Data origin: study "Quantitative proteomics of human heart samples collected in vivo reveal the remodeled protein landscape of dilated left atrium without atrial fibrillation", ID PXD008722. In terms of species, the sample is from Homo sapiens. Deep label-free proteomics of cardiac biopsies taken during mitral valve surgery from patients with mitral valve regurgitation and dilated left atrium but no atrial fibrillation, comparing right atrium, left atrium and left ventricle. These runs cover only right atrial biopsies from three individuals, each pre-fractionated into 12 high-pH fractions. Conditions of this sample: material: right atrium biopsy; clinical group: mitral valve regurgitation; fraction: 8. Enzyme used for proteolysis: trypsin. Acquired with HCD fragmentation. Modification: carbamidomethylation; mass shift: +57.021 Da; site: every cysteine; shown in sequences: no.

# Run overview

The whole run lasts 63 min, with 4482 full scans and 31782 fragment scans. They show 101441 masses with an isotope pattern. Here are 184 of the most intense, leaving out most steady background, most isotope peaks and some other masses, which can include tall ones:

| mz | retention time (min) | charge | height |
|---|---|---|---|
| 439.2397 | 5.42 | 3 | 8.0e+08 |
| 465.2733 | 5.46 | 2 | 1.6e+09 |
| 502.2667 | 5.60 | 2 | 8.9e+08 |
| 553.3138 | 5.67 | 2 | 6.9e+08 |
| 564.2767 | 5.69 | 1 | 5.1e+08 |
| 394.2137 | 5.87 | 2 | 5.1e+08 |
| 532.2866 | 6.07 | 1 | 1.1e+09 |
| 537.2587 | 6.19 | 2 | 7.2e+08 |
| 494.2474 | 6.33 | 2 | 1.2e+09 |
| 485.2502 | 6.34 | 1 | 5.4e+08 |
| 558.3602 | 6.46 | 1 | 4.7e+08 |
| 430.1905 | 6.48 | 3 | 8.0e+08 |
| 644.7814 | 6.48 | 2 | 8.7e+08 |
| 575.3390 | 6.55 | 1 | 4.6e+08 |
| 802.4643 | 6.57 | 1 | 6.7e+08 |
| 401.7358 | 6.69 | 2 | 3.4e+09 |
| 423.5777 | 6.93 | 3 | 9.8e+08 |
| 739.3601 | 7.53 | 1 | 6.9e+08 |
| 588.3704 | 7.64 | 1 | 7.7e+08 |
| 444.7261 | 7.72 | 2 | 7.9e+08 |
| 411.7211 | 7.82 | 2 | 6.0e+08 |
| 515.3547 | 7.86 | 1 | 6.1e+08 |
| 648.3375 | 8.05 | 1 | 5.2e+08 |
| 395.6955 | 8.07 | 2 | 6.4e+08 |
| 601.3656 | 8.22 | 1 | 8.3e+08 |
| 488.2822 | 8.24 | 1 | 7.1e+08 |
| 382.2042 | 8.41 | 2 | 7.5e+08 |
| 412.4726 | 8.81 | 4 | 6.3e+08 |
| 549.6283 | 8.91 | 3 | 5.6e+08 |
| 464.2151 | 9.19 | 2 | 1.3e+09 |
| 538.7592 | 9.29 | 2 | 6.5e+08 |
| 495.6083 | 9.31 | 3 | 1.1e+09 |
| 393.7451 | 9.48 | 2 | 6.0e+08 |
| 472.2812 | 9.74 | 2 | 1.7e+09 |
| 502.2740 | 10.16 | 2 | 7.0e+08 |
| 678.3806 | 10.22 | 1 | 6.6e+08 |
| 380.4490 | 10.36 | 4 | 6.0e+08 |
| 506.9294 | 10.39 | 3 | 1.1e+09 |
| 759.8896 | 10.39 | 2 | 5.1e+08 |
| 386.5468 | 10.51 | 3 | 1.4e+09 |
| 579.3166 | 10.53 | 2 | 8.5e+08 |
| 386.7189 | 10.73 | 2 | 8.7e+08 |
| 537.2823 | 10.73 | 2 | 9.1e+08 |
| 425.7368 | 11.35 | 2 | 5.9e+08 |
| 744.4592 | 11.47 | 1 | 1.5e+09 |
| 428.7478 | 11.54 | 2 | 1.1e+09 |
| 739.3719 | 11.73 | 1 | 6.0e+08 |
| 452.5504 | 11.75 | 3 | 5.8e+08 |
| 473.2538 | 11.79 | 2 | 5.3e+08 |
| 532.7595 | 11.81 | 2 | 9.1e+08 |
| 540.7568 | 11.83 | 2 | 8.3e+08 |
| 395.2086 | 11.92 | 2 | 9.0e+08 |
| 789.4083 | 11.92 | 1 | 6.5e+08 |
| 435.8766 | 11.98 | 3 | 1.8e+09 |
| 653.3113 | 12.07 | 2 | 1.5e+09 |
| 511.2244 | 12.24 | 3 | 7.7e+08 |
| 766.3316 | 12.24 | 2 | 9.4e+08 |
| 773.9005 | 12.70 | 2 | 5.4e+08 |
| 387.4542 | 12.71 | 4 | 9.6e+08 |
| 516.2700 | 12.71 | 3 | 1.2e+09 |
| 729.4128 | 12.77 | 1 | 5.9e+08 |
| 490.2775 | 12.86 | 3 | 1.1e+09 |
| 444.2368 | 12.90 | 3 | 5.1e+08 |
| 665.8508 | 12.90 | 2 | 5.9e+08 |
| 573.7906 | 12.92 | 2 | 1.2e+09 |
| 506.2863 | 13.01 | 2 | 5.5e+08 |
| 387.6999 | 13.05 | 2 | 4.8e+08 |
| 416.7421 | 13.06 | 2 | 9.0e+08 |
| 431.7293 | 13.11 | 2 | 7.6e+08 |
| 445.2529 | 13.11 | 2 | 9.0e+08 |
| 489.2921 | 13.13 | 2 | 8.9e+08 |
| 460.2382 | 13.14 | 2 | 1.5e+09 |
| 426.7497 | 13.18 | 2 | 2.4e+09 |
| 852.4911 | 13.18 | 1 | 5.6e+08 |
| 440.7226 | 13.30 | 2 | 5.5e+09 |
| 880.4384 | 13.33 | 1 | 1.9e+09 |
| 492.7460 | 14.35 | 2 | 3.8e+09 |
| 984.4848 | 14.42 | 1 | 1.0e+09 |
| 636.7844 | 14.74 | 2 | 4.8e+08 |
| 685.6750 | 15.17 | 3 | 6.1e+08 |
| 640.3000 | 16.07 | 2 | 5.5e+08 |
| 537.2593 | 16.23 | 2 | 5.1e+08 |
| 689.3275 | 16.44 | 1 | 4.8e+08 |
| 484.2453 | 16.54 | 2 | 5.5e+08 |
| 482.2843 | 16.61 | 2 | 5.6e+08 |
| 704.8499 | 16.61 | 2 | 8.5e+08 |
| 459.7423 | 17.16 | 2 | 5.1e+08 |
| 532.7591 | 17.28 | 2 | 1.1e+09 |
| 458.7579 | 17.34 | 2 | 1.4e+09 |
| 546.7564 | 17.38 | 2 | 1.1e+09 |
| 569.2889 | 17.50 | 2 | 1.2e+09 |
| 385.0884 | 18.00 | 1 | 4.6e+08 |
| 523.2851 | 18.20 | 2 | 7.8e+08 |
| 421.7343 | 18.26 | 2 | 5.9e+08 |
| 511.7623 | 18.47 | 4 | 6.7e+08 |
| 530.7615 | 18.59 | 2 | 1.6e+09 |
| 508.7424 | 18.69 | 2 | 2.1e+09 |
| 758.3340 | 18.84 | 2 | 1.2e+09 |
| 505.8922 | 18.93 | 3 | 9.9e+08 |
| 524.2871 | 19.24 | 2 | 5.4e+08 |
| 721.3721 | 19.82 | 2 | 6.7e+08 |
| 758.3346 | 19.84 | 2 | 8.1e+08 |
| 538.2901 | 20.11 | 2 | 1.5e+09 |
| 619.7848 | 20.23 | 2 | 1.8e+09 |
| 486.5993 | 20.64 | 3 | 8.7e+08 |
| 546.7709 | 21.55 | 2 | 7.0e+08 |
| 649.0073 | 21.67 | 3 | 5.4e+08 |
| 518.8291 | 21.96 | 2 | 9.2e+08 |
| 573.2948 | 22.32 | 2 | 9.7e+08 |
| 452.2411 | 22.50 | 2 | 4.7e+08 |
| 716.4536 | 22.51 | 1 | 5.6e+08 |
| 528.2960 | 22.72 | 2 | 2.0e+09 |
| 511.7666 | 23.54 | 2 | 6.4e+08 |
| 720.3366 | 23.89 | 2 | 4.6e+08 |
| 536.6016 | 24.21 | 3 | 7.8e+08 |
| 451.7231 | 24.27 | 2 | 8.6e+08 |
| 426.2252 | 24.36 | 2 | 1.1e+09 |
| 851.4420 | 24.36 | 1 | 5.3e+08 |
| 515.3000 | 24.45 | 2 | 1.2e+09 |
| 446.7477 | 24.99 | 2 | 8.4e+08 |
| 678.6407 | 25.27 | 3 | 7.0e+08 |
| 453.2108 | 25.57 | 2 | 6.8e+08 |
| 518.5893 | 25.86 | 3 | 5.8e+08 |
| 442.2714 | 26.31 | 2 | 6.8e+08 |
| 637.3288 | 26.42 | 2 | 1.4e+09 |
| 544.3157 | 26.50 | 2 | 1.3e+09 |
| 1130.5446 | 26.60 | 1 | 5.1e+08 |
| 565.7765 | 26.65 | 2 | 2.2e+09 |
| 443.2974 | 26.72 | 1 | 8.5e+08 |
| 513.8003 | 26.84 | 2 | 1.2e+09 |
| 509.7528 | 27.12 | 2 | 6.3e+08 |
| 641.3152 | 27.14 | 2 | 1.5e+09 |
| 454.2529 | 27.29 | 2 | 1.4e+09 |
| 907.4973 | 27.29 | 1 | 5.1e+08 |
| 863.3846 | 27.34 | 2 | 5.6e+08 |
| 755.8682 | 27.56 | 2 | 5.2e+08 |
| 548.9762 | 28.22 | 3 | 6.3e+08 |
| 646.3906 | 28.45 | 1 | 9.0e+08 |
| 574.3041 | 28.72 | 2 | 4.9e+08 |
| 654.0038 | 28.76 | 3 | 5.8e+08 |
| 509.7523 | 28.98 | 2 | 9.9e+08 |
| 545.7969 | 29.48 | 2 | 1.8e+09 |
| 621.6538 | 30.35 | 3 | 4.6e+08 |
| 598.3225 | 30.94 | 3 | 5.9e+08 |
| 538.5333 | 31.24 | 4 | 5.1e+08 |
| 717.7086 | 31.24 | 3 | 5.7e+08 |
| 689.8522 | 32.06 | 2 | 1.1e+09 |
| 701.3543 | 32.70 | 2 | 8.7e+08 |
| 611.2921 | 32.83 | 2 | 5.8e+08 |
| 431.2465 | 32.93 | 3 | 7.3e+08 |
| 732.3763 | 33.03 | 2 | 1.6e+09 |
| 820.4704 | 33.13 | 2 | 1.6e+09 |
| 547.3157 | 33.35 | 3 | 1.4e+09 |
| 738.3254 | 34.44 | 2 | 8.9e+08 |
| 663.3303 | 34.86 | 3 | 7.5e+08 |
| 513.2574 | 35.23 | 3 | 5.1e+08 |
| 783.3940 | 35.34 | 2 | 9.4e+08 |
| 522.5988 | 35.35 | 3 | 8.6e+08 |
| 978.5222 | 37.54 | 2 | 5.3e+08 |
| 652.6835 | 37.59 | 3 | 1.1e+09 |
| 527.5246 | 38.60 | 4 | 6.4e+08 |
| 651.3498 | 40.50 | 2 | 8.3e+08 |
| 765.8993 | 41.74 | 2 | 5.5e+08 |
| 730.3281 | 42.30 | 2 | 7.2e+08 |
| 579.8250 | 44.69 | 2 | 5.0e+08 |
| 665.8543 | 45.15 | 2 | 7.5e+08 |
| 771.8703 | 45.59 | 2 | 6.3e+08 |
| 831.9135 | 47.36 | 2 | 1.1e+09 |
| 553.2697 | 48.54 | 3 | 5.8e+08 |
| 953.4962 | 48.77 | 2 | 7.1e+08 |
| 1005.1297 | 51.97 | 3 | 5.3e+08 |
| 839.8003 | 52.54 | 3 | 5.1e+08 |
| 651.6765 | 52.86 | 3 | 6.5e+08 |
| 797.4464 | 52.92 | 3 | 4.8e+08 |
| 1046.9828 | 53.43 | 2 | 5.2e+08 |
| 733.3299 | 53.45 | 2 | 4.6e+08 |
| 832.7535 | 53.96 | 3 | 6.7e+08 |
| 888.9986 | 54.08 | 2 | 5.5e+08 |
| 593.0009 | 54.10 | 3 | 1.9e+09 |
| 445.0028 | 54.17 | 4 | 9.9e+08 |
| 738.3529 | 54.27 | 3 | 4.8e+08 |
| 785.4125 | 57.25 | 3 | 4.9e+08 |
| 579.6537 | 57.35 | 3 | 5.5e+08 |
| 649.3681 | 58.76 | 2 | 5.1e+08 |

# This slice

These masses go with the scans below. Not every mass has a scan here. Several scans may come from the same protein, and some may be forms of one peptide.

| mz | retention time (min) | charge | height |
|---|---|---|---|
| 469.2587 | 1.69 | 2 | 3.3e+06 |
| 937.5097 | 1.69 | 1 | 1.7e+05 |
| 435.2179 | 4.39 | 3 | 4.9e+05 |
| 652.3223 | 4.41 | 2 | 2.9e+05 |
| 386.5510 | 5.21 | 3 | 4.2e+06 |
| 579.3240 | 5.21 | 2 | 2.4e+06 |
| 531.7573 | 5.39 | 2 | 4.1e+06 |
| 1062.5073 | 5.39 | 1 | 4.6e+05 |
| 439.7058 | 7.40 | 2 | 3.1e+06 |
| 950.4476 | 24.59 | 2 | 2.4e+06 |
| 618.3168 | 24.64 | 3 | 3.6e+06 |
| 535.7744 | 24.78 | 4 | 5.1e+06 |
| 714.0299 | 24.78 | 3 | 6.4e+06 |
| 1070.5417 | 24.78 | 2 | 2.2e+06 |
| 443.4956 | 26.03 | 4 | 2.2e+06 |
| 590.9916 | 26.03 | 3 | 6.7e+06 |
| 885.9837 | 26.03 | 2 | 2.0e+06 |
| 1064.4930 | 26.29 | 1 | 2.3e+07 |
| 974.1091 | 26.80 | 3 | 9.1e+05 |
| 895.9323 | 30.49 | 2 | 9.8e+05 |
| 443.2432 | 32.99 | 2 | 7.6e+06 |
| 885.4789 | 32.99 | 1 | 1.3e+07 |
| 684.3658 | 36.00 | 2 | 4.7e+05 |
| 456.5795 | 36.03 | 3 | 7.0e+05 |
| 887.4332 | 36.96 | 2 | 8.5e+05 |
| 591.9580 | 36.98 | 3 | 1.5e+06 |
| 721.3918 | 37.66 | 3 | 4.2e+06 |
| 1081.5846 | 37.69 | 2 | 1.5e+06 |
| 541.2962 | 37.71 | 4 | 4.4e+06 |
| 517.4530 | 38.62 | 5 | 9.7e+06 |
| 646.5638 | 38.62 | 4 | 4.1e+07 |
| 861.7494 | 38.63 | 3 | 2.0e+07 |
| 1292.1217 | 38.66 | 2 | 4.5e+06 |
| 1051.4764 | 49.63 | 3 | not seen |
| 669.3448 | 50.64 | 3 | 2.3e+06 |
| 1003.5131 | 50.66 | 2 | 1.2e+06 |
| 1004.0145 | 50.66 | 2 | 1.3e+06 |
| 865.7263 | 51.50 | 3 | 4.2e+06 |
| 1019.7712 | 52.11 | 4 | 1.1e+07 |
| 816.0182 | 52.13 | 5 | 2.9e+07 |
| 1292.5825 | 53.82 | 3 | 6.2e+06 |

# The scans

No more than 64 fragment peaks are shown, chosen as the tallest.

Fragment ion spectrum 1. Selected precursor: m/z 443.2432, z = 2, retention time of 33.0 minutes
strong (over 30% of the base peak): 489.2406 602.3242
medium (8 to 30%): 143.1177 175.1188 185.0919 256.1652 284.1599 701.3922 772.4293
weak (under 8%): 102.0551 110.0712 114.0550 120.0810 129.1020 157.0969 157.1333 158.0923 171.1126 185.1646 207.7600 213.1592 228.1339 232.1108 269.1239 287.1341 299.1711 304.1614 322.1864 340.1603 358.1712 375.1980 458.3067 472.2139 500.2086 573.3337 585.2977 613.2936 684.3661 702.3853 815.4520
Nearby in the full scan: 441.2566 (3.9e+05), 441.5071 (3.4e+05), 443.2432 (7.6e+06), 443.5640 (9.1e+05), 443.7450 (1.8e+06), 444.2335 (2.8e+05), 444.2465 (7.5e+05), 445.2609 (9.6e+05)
Ions assigned: 102.06 immonium E, 114.06 b1, 143.12 internal AV-CO, 157.10 a2, 158.09 y1-NH3, 171.11 internal AV, 175.12 y1, 185.09 b2, 185.16 internal VL-CO, 213.16 internal VL, 228.13 internal LN, 256.17 a3, 284.16 b3, 287.13 y2-NH3, 299.17 internal LNA, 304.16 y2, 358.17 y3-NH3, 375.20 y3, 472.21 y4-NH3, 489.24 y4, 585.30 y5-NH3, 602.32 y5, 684.37 y6-NH3, 701.39 y6, 772.43 y7
Shortlist:
1) [Acetyl]-AAVLNAER	near certain

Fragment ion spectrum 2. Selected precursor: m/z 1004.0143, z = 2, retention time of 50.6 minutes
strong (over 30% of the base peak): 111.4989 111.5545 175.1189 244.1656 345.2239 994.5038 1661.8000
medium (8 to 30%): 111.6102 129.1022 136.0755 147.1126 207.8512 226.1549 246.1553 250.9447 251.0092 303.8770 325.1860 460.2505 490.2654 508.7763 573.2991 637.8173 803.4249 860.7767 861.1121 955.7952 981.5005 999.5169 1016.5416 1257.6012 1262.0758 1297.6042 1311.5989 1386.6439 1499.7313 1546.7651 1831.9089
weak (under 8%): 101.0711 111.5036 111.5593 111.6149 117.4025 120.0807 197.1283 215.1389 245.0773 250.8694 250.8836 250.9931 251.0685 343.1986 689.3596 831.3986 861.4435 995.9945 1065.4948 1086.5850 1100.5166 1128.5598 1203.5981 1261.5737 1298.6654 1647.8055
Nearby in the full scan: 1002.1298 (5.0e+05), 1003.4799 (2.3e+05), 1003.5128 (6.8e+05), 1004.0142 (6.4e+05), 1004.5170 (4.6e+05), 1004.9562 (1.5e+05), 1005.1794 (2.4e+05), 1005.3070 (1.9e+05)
Ions assigned: 101.07 immonium Q, 120.08 immonium F, 175.12 y1, 197.13 b2-H2O, 215.14 b2, 245.08 internal ED, 246.16 y2, 325.19 b3-H2O, 343.20 b3, 345.22 y3, 460.25 y4, 490.27 b4, 508.78 y9++, 573.30 y10++, 637.82 y11++, 803.42 y7, 831.40 b14++, 994.50 precursor-H2O++, 999.52 y9-NH3, 1016.54 y9, 1128.56 y10-NH3, 1203.60 b10, 1257.60 y11-NH3, 1386.64 y12-NH3, 1499.73 y13-NH3, 1546.77 b13, 1661.80 b14, 1831.91 b16
Shortlist:
1) LTQFLEEEGRTLEDVAR via the M+1 peak	near certain

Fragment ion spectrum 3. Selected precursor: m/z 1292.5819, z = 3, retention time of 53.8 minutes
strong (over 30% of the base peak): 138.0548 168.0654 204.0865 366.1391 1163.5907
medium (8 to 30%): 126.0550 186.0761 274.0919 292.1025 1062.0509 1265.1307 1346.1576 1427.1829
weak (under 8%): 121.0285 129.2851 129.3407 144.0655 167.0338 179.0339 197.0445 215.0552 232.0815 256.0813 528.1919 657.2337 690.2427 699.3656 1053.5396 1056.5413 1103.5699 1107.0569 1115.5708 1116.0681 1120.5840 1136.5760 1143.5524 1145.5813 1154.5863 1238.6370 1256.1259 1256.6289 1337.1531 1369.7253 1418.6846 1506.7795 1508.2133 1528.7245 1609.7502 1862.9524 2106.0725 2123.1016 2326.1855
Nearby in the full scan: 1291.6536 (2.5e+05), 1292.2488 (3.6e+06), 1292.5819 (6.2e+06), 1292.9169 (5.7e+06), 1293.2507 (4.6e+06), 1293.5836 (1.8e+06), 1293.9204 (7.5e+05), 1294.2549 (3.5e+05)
Ions assigned: 138.05 HexNAc fragment, 144.07 HexNAc fragment, 168.07 HexNAc-2H2O, 186.08 HexNAc-H2O, 204.09 HexNAc, 274.09 NeuAc-H2O, 292.10 NeuAc, 366.14 HexHexNAc, 528.19 Hex2HexNAc, 657.23 HexHexNAcNeuAc, 699.37 b6, 1062.05 Y0++, 1143.55 b10, 1163.59 Y1++, 1238.64 b11-H2O, 1256.63 b11, 1265.13 Y2++, 1346.16 Y3++, 1369.73 b12, 1427.18 Y4++, 1506.78 b13, 1508.21 Y5++, 1862.95 b16, 2123.10 Y0, 2326.19 Y1
Shortlist:
1) VDKDLQSLEDILHQVEN[Glycan:HexNAc4Hex4NeuAc1]K via the M+1 peak	very likely

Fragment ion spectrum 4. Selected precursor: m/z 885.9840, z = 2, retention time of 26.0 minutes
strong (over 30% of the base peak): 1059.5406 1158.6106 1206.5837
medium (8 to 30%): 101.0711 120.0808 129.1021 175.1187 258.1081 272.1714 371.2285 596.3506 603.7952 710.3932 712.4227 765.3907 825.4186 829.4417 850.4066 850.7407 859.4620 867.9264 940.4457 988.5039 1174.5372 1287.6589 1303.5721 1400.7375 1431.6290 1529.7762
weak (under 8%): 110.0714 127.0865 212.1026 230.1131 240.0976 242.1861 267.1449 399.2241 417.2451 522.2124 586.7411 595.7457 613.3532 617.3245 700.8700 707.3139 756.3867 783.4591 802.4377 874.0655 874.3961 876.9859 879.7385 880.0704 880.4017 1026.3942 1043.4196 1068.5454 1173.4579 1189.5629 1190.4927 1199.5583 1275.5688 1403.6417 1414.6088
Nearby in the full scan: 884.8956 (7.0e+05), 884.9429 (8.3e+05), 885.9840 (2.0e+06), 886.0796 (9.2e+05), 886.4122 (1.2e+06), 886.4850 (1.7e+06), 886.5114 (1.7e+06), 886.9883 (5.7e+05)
Ions assigned: 175.12 y1, 240.10 internal AEG-H2O, 242.19 b2, 258.11 internal AEG, 371.23 b3, 417.25 y3, 613.35 b5, 617.32 y5, 700.87 y13++, 712.42 b6, 756.39 y14-H2O++, 765.39 y14++, 783.46 b7, 802.44 y7, 829.44 y15++, 859.46 y8, 988.50 y9, 1059.54 y10, 1158.61 y11, 1287.66 y12, 1400.74 y13, 1529.78 y14
Shortlist:
1) LKELEVAEGGKAELER	near certain

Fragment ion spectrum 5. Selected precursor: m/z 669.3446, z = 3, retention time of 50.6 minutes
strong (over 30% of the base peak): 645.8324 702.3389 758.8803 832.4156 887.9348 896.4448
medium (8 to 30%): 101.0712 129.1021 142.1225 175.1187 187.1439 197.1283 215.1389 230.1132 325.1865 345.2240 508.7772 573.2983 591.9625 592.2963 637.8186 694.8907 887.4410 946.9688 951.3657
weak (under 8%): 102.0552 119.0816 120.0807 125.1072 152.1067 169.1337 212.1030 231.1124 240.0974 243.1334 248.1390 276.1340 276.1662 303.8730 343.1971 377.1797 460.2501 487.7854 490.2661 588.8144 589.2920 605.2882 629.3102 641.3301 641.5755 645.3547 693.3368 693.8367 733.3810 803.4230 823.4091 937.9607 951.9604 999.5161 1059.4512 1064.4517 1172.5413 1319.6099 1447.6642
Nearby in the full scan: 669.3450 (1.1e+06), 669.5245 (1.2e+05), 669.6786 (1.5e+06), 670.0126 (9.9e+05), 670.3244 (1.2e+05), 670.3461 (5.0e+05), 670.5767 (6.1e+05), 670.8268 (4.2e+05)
Ions assigned: 101.07 immonium Q, 102.06 immonium E, 120.08 immonium F, 175.12 y1, 187.14 a2, 197.13 b2-H2O, 212.10 internal TQ-H2O, 215.14 b2, 230.11 internal TQ, 243.13 internal LE, 248.14 internal QF-CO, 276.13 internal QF, 325.19 b3-H2O, 343.20 b3, 345.22 y3, 377.18 internal TQF, 460.25 y4, 490.27 b4, 508.78 y9++, 573.30 y10++, 589.29 y5, 629.31 y11-NH3++, 637.82 y11++, 693.34 y12-H2O++, 693.84 y12-H2O++ 13C, 702.34 y12++, 758.88 y13++, 803.42 y7, 823.41 y14-H2O++, 832.42 y14++, 887.44 y15-H2O++, 887.93 y15-NH3++, 896.44 y15++, 937.96 y16-H2O++, 946.97 y16++, 999.52 y9-NH3
Shortlist:
1) LTQFLEEEGRTLEDVAR	near certain

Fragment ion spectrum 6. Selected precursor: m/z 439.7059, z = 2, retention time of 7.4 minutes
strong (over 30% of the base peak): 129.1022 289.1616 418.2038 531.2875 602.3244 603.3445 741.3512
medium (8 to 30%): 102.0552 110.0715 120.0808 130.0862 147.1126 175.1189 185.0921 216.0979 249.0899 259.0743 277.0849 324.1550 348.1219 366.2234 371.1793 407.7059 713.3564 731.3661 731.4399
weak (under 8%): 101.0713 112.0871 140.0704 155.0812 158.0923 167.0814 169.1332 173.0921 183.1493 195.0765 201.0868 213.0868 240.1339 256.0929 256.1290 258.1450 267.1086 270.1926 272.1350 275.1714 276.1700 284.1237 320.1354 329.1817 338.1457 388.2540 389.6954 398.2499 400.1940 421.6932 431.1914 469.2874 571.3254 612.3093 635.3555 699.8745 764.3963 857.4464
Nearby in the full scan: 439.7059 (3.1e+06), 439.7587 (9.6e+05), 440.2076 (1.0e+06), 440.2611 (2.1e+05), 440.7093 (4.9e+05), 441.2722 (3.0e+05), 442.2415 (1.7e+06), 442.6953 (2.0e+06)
Ions assigned: 102.06 immonium E, 112.09 immonium R-NH3, 158.09 y1-NH3, 175.12 y1, 213.09 b2-CH4SO, 249.09 a2, 259.07 b2-H2O, 272.14 y2-NH3, 277.08 b2, 284.12 b3-CH4SO, 289.16 y2, 348.12 b3, 400.19 y3-H2O, 407.71 precursor-CH4SO++, 418.20 y3, 431.19 precursor-NH3++, 531.29 y4, 602.32 y5, 713.36 y6-H2O, 731.37 y6
Shortlist:
1) M[Oxidation]EALENR	near certain

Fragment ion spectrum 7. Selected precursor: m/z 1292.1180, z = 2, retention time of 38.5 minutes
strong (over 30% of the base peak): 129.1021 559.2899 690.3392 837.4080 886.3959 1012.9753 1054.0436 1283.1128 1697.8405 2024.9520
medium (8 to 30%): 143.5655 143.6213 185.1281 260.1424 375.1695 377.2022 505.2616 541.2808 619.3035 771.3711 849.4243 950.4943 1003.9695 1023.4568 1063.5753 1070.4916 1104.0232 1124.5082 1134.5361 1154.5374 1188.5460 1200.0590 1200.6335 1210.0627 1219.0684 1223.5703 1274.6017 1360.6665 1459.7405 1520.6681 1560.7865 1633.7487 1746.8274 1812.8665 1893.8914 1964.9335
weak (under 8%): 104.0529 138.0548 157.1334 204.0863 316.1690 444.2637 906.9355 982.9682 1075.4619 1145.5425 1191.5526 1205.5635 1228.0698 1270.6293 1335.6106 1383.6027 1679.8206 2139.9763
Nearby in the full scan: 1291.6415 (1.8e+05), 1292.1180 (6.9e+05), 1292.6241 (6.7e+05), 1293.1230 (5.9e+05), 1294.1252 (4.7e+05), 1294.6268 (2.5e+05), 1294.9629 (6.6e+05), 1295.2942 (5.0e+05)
Ions assigned: 104.05 immonium M, 129.10 y1-H2O, 157.13 a2, 185.13 b2, 260.14 internal MK, 316.17 b3, 375.17 internal MKD, 377.20 y3, 444.26 b4, 505.26 y4, 541.28 b5-H2O, 559.29 b5, 619.30 y5, 690.34 y6, 771.37 b7, 837.41 y7, 849.42 y14++, 886.40 b8, 906.94 y15++, 950.49 y8, 982.97 b17++, 1003.97 y17-H2O++, 1012.98 y17++, 1023.46 b9, 1063.58 y9, 1070.49 y18++, 1104.02 b19++, 1124.51 b10, 1134.54 y19++, 1145.54 b20-H2O++, 1154.54 b20++, 1191.55 y20-NH3++, 1200.06 y20++, 1200.63 y10, 1205.56 b11-H2O, 1210.06 b21-H2O++, 1219.07 b21++, 1223.57 b11, 1283.11 precursor-H2O++, 1360.67 y11, 1383.60 b12, 1459.74 y12, 1520.67 b13, 1560.79 y13, 1633.75 b14, 1679.82 y14-H2O, 1697.84 y14, 1746.83 b15, 1812.87 y15, 1893.89 b16, 1964.93 b17, 2024.95 y17, 2139.98 y18
Shortlist:
1) AIMKDPDDHTVCHLLFANQTEK	near certain

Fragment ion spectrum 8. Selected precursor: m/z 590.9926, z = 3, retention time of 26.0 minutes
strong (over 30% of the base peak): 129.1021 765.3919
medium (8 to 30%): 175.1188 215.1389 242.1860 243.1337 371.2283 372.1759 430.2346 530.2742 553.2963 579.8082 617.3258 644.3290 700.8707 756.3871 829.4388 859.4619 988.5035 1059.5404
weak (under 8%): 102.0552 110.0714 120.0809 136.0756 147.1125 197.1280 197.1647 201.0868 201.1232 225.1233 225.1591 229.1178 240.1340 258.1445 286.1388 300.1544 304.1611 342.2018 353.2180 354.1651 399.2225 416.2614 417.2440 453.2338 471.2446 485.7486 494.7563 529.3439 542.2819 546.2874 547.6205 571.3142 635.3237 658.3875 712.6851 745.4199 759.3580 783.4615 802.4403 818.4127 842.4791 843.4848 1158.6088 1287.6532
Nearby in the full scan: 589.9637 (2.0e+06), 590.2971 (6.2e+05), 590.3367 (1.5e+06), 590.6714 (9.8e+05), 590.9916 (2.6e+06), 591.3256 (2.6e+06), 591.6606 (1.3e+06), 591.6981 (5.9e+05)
Same neutral mass as scan 4, in a different charge state and at about the same time. Shared peaks include that scan's y8, y9, y10, y11, y12, y13++, y14++ and y15++.
Ions assigned: 102.06 immonium E, 175.12 y1, 201.09 internal AE, 201.12 internal EV-CO, 215.14 internal EL-CO, 225.12 internal EL-H2O, 225.16 b2-NH3, 229.12 internal EV, 240.13 internal KE-H2O, 242.19 b2, 243.13 internal EL, 258.14 internal KE, 300.15 internal EVA, 304.16 y2, 342.20 internal LEV, 353.22 b3-H2O, 354.17 internal ELE-H2O, 371.23 b3, 372.18 internal ELE, 417.24 y3, 430.23 y8++, 471.24 internal ELEV, 485.75 y9-H2O++, 494.76 y9++, 530.27 y10++, 546.29 y4, 553.30 y15+++, 579.81 y11++, 617.33 y5, 635.32 y12-H2O++, 644.33 y12++, 700.87 y13++, 745.42 y6, 756.39 y14-H2O++, 765.39 y14++, 783.46 b7, 802.44 y7, 829.44 y15++, 859.46 y8, 988.50 y9, 1059.54 y10, 1158.61 y11, 1287.65 y12
Shortlist:
1) LKELEVAEGGKAELER	near certain

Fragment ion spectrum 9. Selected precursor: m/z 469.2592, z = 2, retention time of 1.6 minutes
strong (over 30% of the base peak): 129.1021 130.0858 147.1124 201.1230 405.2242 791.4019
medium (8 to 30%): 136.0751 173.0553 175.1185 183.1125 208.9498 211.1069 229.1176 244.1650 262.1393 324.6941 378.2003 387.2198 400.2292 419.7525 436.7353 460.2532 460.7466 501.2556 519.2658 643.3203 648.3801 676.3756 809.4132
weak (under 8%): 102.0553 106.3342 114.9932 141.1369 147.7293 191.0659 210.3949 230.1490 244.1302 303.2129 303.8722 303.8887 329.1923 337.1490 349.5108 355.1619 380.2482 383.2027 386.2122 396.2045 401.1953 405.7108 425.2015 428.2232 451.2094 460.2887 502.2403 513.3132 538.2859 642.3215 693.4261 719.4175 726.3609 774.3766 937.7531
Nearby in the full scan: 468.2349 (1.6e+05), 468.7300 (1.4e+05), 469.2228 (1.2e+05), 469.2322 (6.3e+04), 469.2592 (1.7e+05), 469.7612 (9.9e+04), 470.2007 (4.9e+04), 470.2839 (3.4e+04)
Ions assigned: 129.10 y1-H2O, 130.09 y1-NH3, 136.08 immonium Y, 147.11 y1, 244.13 y2-H2O, 262.14 y2, 383.20 b3-NH3, 396.20 b6++, 400.23 b3, 425.20 y3, 460.25 precursor-H2O++, 460.75 precursor-NH3++, 513.31 b4, 538.29 y4, 648.38 a5, 676.38 b5, 774.38 b6-NH3, 791.40 b6, 809.41 y6
Shortlist:
1) KRDIYDK	near certain

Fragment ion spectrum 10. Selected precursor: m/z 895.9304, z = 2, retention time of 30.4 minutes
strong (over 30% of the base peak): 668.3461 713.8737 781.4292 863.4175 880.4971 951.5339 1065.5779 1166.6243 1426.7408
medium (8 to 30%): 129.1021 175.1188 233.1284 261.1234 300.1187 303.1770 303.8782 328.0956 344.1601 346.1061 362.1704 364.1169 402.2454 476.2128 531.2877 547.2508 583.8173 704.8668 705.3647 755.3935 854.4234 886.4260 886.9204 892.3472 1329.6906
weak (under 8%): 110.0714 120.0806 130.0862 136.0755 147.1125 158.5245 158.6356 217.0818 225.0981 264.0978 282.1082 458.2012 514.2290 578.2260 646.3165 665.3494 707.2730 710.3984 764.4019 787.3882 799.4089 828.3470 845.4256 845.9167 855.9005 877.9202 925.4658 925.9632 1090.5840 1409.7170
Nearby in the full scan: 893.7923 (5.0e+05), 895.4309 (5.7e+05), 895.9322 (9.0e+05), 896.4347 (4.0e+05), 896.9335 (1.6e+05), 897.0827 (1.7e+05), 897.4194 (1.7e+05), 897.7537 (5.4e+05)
Ions assigned: 110.07 immonium H, 136.08 immonium Y, 175.12 y1, 217.08 b2, 233.13 internal PY-CO, 261.12 internal PY, 300.12 b3-CH4SO, 303.18 y2, 344.16 internal PYT-H2O, 346.11 b3-H2O, 362.17 internal PYT, 364.12 b3, 402.25 y3, 476.21 internal PYTN, 531.29 y4, 547.25 internal PYTNA, 583.82 y10++, 646.32 internal PYTNAV, 665.35 y11++, 668.35 y5, 704.87 y12-H2O++, 705.36 y12-NH3++, 707.27 b6-H2O, 713.87 y12++, 755.39 y13-CH4SO++, 764.40 y6-NH3, 781.43 y6, 787.39 y13++, 880.50 y7, 886.43 precursor-H2O++, 886.92 precursor-NH3++, 892.35 b8-H2O, 951.53 y8, 1065.58 y9, 1166.62 y10, 1329.69 y11, 1409.72 y12-NH3, 1426.74 y12
Shortlist:
1) ESM[Oxidation]PYTNAVIHEVQR via the M+1 peak	near certain

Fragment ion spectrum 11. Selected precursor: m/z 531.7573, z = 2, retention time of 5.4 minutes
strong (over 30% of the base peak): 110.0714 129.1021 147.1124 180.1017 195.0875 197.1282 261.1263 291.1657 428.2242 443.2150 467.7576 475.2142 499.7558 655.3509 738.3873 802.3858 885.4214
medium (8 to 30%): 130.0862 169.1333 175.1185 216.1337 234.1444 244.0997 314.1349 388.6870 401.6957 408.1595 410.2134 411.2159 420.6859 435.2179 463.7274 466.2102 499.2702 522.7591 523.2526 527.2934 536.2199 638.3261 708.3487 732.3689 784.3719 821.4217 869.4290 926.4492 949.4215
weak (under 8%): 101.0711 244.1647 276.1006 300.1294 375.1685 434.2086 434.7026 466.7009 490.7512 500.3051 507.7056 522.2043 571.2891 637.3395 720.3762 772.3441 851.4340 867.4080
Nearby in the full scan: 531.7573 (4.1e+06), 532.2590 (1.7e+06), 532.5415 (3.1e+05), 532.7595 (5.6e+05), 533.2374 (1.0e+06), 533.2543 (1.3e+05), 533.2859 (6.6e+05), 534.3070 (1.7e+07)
Ions assigned: 101.07 immonium Q, 110.07 immonium H, 129.10 y1-H2O, 130.09 y1-NH3, 147.11 y1, 195.09 internal HG, 197.13 b2-CH4SO, 216.13 y2-H2O, 234.14 y2, 261.13 b2, 276.10 internal M[Oxidation]Q, 291.17 y3, 375.17 internal M[Oxidation]QV, 401.70 y7++, 408.16 b3, 410.21 y4-H2O, 428.22 y4, 443.22 y8-CH4SO++, 466.21 y8-H2O++, 466.70 y8-NH3++, 475.21 y8++, 499.76 precursor-CH4SO++, 522.20 internal M[Oxidation]M[Oxidation]QV, 527.29 y5, 536.22 b4, 571.29 b5-CH4SO, 637.34 y6-H2O, 638.33 y6-NH3, 655.35 y6, 708.35 b6-CH4SO, 738.39 y7-CH4SO, 772.34 b6, 784.37 y7-H2O, 802.39 y7, 885.42 y8-CH4SO, 949.42 y8
Shortlist:
1) IM[Oxidation]M[Oxidation]QVHGSK	near certain

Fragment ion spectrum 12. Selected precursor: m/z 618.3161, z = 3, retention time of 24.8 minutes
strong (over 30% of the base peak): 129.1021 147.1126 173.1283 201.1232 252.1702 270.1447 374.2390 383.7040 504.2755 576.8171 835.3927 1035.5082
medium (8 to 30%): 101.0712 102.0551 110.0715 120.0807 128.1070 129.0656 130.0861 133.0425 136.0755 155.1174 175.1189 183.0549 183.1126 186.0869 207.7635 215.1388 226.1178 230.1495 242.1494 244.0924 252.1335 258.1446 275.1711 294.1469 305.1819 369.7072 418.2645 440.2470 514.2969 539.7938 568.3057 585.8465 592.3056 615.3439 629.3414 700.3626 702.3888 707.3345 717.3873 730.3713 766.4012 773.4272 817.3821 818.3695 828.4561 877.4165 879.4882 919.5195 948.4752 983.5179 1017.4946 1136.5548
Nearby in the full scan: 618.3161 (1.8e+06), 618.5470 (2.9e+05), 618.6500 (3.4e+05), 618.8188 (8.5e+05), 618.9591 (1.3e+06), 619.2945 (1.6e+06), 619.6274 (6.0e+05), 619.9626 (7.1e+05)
Ions assigned: 101.07 immonium Q, 102.06 a1, 110.07 immonium H, 129.10 y1-H2O, 130.09 y1-NH3, 133.04 immonium C(cam), 147.11 y1, 201.12 y4-NH3++, 215.14 a2, 230.15 y2-H2O, 305.18 y3, 418.26 y4, 700.36 y7-NH3, 702.39 b6-H2O, 717.39 y7, 773.43 b7-H2O, 877.42 y8, 1136.55 b10
Shortlist:
1) EIVHIQAGQCGNQIGTK	very likely

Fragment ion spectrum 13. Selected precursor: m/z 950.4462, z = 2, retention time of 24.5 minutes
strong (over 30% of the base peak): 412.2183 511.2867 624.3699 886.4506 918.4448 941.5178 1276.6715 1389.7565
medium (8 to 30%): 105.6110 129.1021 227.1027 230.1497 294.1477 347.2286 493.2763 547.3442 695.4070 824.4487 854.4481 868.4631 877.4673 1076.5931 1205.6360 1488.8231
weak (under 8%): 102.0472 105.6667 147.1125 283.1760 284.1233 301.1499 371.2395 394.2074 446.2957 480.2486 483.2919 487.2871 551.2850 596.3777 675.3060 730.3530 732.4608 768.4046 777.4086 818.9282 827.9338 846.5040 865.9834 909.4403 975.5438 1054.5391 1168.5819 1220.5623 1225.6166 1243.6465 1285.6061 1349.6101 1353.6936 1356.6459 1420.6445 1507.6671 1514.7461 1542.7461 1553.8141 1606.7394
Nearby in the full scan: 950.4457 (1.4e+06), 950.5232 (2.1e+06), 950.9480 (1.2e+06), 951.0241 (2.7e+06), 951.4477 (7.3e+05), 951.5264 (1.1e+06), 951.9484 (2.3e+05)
Ions assigned: 129.10 y1-H2O, 147.11 y1, 230.15 y2-CH4SO, 294.15 y2, 371.24 b3, 480.25 y4, 487.29 y5-CH4SO, 551.29 y5, 675.31 b11++, 918.44 precursor-CH4SO++, 1220.56 b10, 1349.61 b11, 1420.64 b12, 1507.67 b13, 1606.74 b14
Shortlist:
1) TIRPMDM[Dioxidation]ETIEASVM[Oxidation]K	long shot
2) TIRPM[Dioxidation]DMETIEASVM[Oxidation]K	long shot
Positional isomers that this scan does not fully resolve.

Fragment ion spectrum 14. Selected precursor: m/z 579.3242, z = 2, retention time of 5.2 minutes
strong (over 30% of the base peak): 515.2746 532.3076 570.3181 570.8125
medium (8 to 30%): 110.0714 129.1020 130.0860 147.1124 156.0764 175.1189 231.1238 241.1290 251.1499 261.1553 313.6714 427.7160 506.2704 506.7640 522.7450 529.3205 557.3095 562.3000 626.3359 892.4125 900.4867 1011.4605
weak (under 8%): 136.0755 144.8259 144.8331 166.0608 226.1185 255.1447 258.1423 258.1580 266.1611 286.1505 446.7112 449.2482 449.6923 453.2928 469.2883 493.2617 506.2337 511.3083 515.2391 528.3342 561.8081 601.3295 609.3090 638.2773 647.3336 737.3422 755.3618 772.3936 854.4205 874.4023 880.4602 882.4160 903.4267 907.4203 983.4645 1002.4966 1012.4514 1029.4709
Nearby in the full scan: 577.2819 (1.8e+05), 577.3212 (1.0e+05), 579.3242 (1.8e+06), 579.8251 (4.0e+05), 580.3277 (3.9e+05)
Ions assigned: 129.10 y1-H2O, 130.09 y1-NH3, 147.11 y1, 241.13 b2-NH3, 258.14 y5-NH3++, 258.16 b2, 261.16 y2, 313.67 b5++, 449.25 b8++, 506.27 b9++, 511.31 b4, 532.31 y5, 570.32 precursor-H2O++, 570.81 precursor-NH3++, 609.31 b5-NH3, 626.34 b5, 647.33 y6, 880.46 b8-NH3, 900.49 y8
Shortlist:
1) TRPRN[Deamidated]GTLNK	near certain

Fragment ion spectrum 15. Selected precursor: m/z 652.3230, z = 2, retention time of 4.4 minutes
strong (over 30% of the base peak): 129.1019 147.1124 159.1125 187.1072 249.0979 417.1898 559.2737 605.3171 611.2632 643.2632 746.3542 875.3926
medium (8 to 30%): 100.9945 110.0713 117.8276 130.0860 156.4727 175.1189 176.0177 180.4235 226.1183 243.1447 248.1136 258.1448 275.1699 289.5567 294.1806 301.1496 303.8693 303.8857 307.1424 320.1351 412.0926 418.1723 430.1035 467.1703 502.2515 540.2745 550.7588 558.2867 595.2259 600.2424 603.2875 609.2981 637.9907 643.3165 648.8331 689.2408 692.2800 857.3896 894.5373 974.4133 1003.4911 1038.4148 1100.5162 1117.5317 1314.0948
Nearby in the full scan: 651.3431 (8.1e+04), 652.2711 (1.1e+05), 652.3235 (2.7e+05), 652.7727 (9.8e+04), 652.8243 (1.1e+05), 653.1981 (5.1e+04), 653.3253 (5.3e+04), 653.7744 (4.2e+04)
Ions assigned: 110.07 immonium H, 129.10 y1-H2O, 130.09 y1-NH3, 147.11 y1, 159.11 a2, 187.11 b2, 243.14 internal NK, 258.14 internal KE, 294.18 y2, 301.15 b3, 502.25 y8++, 540.27 b5-H2O, 550.76 y9-NH3++, 558.29 b5, 559.27 y9++, 609.30 y5, 643.32 precursor-H2O++, 746.35 y6, 857.39 y7-H2O, 875.39 y7, 1003.49 y8, 1100.52 y9-NH3, 1117.53 y9
Shortlist:
1) SVNKEHNSNFK	near certain

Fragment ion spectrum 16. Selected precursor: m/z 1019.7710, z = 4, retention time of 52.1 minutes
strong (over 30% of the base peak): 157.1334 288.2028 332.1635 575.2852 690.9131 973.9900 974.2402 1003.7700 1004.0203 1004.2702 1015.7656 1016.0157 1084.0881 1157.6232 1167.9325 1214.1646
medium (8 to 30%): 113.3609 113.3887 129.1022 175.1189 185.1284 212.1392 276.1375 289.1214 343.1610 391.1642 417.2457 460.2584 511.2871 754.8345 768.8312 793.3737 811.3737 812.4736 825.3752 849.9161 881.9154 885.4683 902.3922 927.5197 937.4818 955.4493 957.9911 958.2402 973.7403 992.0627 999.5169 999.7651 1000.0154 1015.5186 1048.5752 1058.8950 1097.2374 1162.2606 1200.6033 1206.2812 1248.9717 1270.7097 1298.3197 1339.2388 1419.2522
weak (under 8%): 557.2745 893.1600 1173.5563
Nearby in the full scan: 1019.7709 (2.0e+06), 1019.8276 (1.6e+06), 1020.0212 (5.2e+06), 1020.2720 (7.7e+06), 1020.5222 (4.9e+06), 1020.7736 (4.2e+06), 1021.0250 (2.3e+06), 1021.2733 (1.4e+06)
Ions assigned: 157.13 a2, 175.12 y1, 185.13 b2, 276.14 internal M[Oxidation]K, 288.20 y2, 332.16 b3, 391.16 internal M[Oxidation]KD, 417.25 y3, 460.26 b4, 511.29 b5-CH4SO, 557.27 b5-H2O, 575.29 b5, 690.91 y11++, 768.83 b13++, 812.47 y13++, 825.38 b14++, 881.92 b15++, 885.47 y7, 893.16 y22+++, 902.39 b8, 927.52 y15++, 955.45 b16++, 973.74 y32++++, 973.99 y32++++ 13C, 974.24 y32++++ 13C2, 1003.77 precursor-CH4SO++++, 1004.02 precursor-CH4SO++++ 13C, 1004.27 precursor-CH4SO++++ 13C2, 1015.52 precursor-NH3++++, 1015.77 precursor-NH3++++ 13C, 1016.02 precursor-NH3++++ 13C2, 1048.58 y17++, 1058.90 y26+++, 1084.09 y18++, 1097.24 y27+++, 1157.62 y19++, 1167.93 y29+++, 1206.28 y30+++, 1214.16 y20++, 1248.97 y31+++, 1270.71 y21++, 1339.24 y22++, 1419.25 y23++
Shortlist:
1) AIM[Oxidation]KDPDDHTVCHLLFANQTEKDILLRPELEELR	near certain

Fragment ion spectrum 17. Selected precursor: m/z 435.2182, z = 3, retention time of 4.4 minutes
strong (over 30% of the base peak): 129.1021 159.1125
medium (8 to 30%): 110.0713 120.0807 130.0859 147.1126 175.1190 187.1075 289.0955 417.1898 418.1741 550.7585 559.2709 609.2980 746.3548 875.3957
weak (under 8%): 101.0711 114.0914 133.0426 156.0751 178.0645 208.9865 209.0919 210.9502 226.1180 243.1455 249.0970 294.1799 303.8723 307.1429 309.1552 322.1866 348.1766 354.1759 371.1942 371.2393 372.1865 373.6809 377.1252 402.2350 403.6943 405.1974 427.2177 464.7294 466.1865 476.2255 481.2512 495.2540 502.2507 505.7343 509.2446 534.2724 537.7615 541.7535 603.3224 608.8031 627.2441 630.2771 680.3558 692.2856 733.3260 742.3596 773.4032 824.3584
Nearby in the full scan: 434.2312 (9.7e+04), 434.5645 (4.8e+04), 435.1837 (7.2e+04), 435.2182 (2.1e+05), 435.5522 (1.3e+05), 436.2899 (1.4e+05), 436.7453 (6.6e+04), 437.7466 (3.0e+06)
The same neutral mass as scan 15, at another charge and at about the same time. Shared peaks include scan 15's b2, y1, y2, y5, y6, y7, y8++ and y9++.
Ions assigned: 110.07 immonium H, 120.08 immonium F, 129.10 y1-H2O, 130.09 y1-NH3, 147.11 y1, 159.11 a2, 187.11 b2, 243.15 internal NK, 294.18 y2, 348.18 b6++, 354.18 internal NKE-H2O, 372.19 internal NKE, 373.68 y6++, 405.20 b7++, 495.25 y4, 502.25 y8++, 505.73 b9++, 509.24 internal NKEH, 550.76 y9-NH3++, 559.27 y9++, 608.80 y10++, 609.30 y5, 746.35 y6, 875.40 y7
Shortlist:
1) SVNKEHNSNFK	near certain

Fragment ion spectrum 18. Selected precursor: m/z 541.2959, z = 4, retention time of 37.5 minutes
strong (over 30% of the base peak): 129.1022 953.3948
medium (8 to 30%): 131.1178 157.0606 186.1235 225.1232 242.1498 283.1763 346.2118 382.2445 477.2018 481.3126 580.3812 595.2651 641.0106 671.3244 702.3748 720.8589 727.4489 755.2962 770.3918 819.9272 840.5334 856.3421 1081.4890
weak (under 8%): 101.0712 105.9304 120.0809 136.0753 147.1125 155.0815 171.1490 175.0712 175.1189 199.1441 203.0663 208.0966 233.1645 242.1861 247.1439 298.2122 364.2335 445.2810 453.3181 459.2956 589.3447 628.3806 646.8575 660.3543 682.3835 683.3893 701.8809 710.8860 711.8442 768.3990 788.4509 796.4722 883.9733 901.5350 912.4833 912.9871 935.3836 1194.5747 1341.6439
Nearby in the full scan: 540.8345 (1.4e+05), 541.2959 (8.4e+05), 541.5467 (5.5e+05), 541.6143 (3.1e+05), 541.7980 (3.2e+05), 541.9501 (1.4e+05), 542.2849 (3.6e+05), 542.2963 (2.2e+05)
Ions assigned: 101.07 immonium Q, 120.08 immonium F, 136.08 immonium Y, 155.08 internal PG, 171.15 internal VV-CO, 175.12 y1, 186.12 internal GK, 199.14 internal VV, 225.12 b2-NH3, 242.15 b2, 242.19 internal IK, 247.14 internal VF, 283.18 internal PGK, 298.21 internal VVV, 346.21 internal VVF, 382.24 internal PGKV, 445.28 internal VVVF, 459.30 internal VVFI, 477.20 y7++, 481.31 internal PGKVV, 580.38 internal PGKVVV, 595.27 y4, 641.01 y16+++, 671.32 y10++, 720.86 y11++, 755.30 y5, 770.39 y12++, 819.93 y13++, 856.34 y6, 883.97 y14++, 912.48 y15++, 912.99 y15++ 13C, 935.38 y7-H2O, 953.39 y7, 1081.49 y8, 1194.57 y9, 1341.64 y10
Shortlist:
1) IQPGKVVVFIKPTCPYCR	near certain

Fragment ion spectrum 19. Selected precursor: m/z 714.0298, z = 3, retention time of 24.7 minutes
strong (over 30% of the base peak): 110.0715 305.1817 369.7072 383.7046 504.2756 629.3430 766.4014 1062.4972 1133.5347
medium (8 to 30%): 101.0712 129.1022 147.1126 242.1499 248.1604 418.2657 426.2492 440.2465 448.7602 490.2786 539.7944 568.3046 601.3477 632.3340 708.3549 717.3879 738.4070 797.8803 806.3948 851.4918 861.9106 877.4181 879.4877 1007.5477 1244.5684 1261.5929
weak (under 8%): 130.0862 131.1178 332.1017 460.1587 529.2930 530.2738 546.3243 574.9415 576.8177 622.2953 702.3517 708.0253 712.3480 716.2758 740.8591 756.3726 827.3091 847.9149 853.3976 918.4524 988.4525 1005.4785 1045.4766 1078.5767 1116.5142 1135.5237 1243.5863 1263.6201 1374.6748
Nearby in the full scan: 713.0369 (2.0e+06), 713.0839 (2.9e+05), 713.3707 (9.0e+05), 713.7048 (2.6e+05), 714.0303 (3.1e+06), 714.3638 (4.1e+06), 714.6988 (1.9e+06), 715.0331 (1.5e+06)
Compared with scan 12, the neutral mass is about 287.14 Da heavier. The peaks in common include scan 12's y1, y3, y4, y7 and y8.
Ions assigned: 101.07 immonium Q, 110.07 immonium H, 129.10 y1-H2O, 130.09 y1-NH3, 147.11 y1, 242.15 internal IQ, 248.16 y2, 305.18 y3, 332.10 internal CGN, 383.70 b6++, 418.27 y4, 440.25 b7++, 460.16 internal QCGN, 504.28 b8++, 529.29 y5-NH3, 530.27 b4, 539.79 b9++, 546.32 y5, 568.30 b10++, 601.35 a5, 622.30 y12-H2O++, 629.34 b5, 632.33 b11++, 708.03 precursor-H2O+++, 708.35 precursor-NH3+++, 712.35 b12++, 717.39 y7, 738.41 a6, 740.86 b13++, 756.37 y14++, 766.40 b6, 797.88 b14++, 851.49 a7, 853.40 b15-NH3++, 861.91 b15++, 877.42 y8, 879.49 b7, 918.45 b16++, 988.45 y9-NH3, 1005.48 y9, 1007.55 b8, 1045.48 y10-NH3, 1062.50 y10, 1078.58 b9, 1116.51 y11-NH3, 1133.53 y11, 1243.59 y12-H2O, 1244.57 y12-NH3, 1261.59 y12, 1374.67 y13
Shortlist:
1) MREIVHIQAGQCGNQIGTK	near certain

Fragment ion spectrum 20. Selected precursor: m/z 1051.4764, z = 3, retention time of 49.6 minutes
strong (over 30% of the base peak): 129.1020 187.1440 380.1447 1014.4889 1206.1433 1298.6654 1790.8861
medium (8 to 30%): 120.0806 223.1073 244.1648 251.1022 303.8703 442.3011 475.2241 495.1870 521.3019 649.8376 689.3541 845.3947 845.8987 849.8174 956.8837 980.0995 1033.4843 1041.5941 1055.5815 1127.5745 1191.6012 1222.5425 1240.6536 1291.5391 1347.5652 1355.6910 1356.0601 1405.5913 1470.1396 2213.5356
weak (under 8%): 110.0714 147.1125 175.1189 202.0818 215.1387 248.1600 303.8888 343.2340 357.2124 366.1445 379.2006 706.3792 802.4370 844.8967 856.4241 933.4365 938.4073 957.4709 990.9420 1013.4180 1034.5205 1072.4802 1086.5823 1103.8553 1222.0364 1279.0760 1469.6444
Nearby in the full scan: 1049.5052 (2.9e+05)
Ions assigned: 110.07 immonium H, 120.08 immonium F, 129.10 y1-H2O, 147.11 y1, 187.14 a2, 215.14 b2, 248.16 y2, 343.23 b3, 357.21 internal KVE, 379.20 y3, 442.30 b4, 856.42 y7, 933.44 y17++, 956.88 b16++, 957.47 y8, 980.10 y25+++, 990.94 y18++, 1013.42 b17++, 1014.49 y9, 1072.48 y19++, 1127.57 y10, 1222.54 b21++, 1240.65 y11, 1291.54 y22++, 1355.69 y12, 1356.06 y23++, 1405.59 y24++, 1469.64 y25++, 1470.14 y25++ 13C
Shortlist:
1) TIKVECYDYDNDGSHDLIGTFQTTMTK	near certain

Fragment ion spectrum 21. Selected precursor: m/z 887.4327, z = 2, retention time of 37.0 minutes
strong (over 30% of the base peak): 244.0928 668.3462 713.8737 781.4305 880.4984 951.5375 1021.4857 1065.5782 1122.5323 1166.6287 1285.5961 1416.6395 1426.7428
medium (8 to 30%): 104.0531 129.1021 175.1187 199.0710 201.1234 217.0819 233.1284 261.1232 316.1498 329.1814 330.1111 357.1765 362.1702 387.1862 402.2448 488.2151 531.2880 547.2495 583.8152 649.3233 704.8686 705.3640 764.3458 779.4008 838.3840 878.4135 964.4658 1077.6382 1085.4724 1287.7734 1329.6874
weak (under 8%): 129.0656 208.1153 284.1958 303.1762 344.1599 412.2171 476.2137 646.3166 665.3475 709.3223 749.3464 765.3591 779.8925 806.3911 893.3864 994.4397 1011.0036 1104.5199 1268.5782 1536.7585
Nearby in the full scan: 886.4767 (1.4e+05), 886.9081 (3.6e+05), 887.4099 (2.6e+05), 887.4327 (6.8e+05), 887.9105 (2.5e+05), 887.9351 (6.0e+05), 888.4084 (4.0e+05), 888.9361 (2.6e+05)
Ions assigned: 104.05 immonium M, 175.12 y1, 199.07 b2-H2O, 217.08 b2, 233.13 internal PY-CO, 261.12 internal PY, 284.20 internal AVI, 303.18 y2, 330.11 b3-H2O, 344.16 internal PYT-H2O, 357.18 internal EVQ, 362.17 internal PYT, 402.24 y3, 476.21 internal PYTN, 531.29 y4, 547.25 internal PYTNA, 583.82 y10++, 646.32 internal PYTNAV, 665.35 y11++, 668.35 y5, 704.87 y12-H2O++, 705.36 y12-NH3++, 713.87 y12++, 779.40 y13++, 781.43 y6, 880.50 y7, 951.54 y8, 1065.58 y9, 1166.63 y10, 1329.69 y11, 1426.74 y12
Shortlist:
1) ESMPYTNAVIHEVQR	near certain

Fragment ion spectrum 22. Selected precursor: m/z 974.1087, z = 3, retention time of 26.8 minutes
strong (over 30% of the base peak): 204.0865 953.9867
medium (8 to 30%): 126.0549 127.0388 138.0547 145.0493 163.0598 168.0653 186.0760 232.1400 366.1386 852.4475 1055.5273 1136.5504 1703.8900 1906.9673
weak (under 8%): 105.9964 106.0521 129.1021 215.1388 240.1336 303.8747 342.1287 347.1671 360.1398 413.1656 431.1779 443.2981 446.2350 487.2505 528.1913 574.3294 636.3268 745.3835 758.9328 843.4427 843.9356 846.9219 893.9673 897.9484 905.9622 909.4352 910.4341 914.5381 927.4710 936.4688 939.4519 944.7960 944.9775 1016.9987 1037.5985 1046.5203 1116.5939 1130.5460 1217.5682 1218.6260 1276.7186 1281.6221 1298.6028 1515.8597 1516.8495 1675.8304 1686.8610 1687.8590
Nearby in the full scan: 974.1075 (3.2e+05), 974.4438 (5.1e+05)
Ions assigned: 138.05 HexNAc fragment, 168.07 HexNAc-2H2O, 186.08 HexNAc-H2O, 204.09 HexNAc, 215.14 b2, 232.14 y2, 347.17 y3, 366.14 HexHexNAc, 446.24 y4, 487.25 b5, 528.19 Hex2HexNAc, 574.33 y5, 636.33 y12-NH3++, 745.38 y14++, 852.45 Y0++, 914.54 y8, 953.99 Y1++, 1055.53 Y2++, 1116.59 y10, 1136.55 Y3++, 1298.60 Y5++, 1703.89 Y0, 1906.97 Y1
Shortlist:
1) ITSN[Glycan:HexNAc2Hex5]ATSDLNIKVDGR	very likely

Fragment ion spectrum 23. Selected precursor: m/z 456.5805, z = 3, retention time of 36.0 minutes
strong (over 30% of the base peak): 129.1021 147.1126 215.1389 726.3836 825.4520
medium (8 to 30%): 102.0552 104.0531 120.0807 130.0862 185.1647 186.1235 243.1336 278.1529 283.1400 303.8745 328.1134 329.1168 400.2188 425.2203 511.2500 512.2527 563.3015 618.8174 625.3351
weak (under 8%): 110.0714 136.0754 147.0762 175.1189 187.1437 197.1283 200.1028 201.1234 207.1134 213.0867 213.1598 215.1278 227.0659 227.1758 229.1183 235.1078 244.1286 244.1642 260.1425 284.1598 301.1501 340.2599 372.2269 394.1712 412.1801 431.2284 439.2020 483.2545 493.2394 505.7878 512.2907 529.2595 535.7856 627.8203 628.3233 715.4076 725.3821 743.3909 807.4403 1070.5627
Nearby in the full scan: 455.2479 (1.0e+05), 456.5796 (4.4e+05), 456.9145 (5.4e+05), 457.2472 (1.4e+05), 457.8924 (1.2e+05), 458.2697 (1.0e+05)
Ions assigned: 102.06 immonium E, 104.05 immonium M, 120.08 immonium F, 129.10 y1-H2O, 130.09 y1-NH3, 147.11 y1, 186.12 internal GK, 201.12 internal VT, 207.11 internal SF-CO, 215.14 a2, 235.11 internal SF, 243.13 b2, 260.14 y2-H2O, 278.15 y2, 301.15 internal DGK, 400.22 internal DGKV, 425.22 y3, 505.79 y9++, 512.25 y4, 563.30 y10++, 618.82 y11-H2O++, 625.34 y5, 627.82 y11++, 725.38 b7-H2O, 726.38 y6, 743.39 b7, 807.44 y7-H2O, 825.45 y7
Shortlist:
1) LEDGKVTISFMK	near certain

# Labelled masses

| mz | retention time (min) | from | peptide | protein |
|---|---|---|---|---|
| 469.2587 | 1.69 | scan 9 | KRDIYDK | DNAJB6 (or a close relative) |
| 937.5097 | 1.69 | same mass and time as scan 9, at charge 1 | KRDIYDK | DNAJB6 (or a close relative) |
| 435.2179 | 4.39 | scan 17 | SVNKEHNSNFK | SGCB |
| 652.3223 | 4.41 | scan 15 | SVNKEHNSNFK | SGCB |
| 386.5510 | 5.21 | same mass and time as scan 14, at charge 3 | TRPRN[Deamidated]GTLNK | ILK |
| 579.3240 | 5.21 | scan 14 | TRPRN[Deamidated]GTLNK | ILK |
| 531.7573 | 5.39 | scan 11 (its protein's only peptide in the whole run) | IM[Oxidation]M[Oxidation]QVHGSK | SLC25A24 (rests on one peptide) |
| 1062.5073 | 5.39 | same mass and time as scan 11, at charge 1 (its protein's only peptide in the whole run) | IM[Oxidation]M[Oxidation]QVHGSK | SLC25A24 (rests on one peptide) |
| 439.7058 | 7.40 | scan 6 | M[Oxidation]EALENR | MATN2 |
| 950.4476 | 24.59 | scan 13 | TIRPMDM[Dioxidation]ETIEASVM[Oxidation]K (only a guess) | PDHB, if the peptide is right |
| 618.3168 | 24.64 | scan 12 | EIVHIQAGQCGNQIGTK | TUBB6 |
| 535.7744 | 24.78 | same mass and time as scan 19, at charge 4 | MREIVHIQAGQCGNQIGTK | TUBB6 |
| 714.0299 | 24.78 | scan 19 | MREIVHIQAGQCGNQIGTK | TUBB6 |
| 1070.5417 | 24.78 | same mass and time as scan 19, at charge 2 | MREIVHIQAGQCGNQIGTK | TUBB6 |
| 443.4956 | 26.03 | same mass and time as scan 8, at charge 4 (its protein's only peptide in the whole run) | LKELEVAEGGKAELER | CDC37 (rests on one peptide) |
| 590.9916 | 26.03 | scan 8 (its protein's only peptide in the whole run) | LKELEVAEGGKAELER | CDC37 (rests on one peptide) |
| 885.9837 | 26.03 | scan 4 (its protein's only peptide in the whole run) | LKELEVAEGGKAELER | CDC37 (rests on one peptide) |
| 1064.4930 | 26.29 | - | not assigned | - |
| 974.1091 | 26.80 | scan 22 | ITSN[Glycan:HexNAc2Hex5]ATSDLNIKVDGR | SGCB |
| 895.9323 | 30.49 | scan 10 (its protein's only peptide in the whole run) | ESM[Oxidation]PYTNAVIHEVQR via the M+1 peak | CYP2J2 (rests on one peptide) |
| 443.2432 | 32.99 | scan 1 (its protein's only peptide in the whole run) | [Acetyl]-AAVLNAER | ACBD3 (rests on one peptide) |
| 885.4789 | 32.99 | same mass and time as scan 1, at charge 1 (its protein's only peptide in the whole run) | [Acetyl]-AAVLNAER | ACBD3 (rests on one peptide) |
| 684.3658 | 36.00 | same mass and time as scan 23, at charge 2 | LEDGKVTISFMK | PPP5C |
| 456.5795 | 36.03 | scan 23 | LEDGKVTISFMK | PPP5C |
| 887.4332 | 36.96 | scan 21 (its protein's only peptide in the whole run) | ESMPYTNAVIHEVQR | CYP2J2 (rests on one peptide) |
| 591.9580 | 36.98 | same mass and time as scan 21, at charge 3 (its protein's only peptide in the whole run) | ESMPYTNAVIHEVQR | CYP2J2 (rests on one peptide) |
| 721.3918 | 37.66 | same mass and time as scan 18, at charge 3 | IQPGKVVVFIKPTCPYCR | GLRX |
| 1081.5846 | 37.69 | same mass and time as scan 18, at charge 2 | IQPGKVVVFIKPTCPYCR | GLRX |
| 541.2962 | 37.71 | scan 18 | IQPGKVVVFIKPTCPYCR | GLRX |
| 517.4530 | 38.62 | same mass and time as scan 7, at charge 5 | AIMKDPDDHTVCHLLFANQTEK | CYB5R3 |
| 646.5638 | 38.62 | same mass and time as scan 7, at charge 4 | AIMKDPDDHTVCHLLFANQTEK | CYB5R3 |
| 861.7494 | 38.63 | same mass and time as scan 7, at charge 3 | AIMKDPDDHTVCHLLFANQTEK | CYB5R3 |
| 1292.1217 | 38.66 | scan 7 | AIMKDPDDHTVCHLLFANQTEK | CYB5R3 |
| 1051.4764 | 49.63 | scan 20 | TIKVECYDYDNDGSHDLIGTFQTTMTK | CPNE3 |
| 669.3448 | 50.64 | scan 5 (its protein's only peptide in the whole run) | LTQFLEEEGRTLEDVAR | CCDC8 (rests on one peptide) |
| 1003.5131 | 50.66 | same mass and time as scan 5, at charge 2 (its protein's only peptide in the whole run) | LTQFLEEEGRTLEDVAR | CCDC8 (rests on one peptide) |
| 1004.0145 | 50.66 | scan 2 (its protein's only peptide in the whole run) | LTQFLEEEGRTLEDVAR via the M+1 peak | CCDC8 (rests on one peptide) |
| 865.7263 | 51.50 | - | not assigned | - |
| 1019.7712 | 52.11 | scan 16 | AIM[Oxidation]KDPDDHTVCHLLFANQTEKDILLRPELEELR | CYB5R3 |
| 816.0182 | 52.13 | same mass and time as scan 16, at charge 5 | AIM[Oxidation]KDPDDHTVCHLLFANQTEKDILLRPELEELR | CYB5R3 |
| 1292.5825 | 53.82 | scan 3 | VDKDLQSLEDILHQVEN[Glycan:HexNAc4Hex4NeuAc1]K via the M+1 peak | FGG |

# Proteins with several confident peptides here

- Scans 7 and 16: 2 peptides of NADH-cytochrome b5 reductase 3 (CYB5R3, P00387). These scans cover residues 193-226 of its 301 residues.
- Scans 12 and 19: 2 peptides of Tubulin beta-6 chain (TUBB6, Q9BUF5). These scans cover residues 1-19 of its 446 residues.
- Scans 15, 17 and 22: 2 peptides of Beta-sarcoglycan (SGCB, Q16585). These scans cover residues 31-41 and 208-223 of its 318 residues.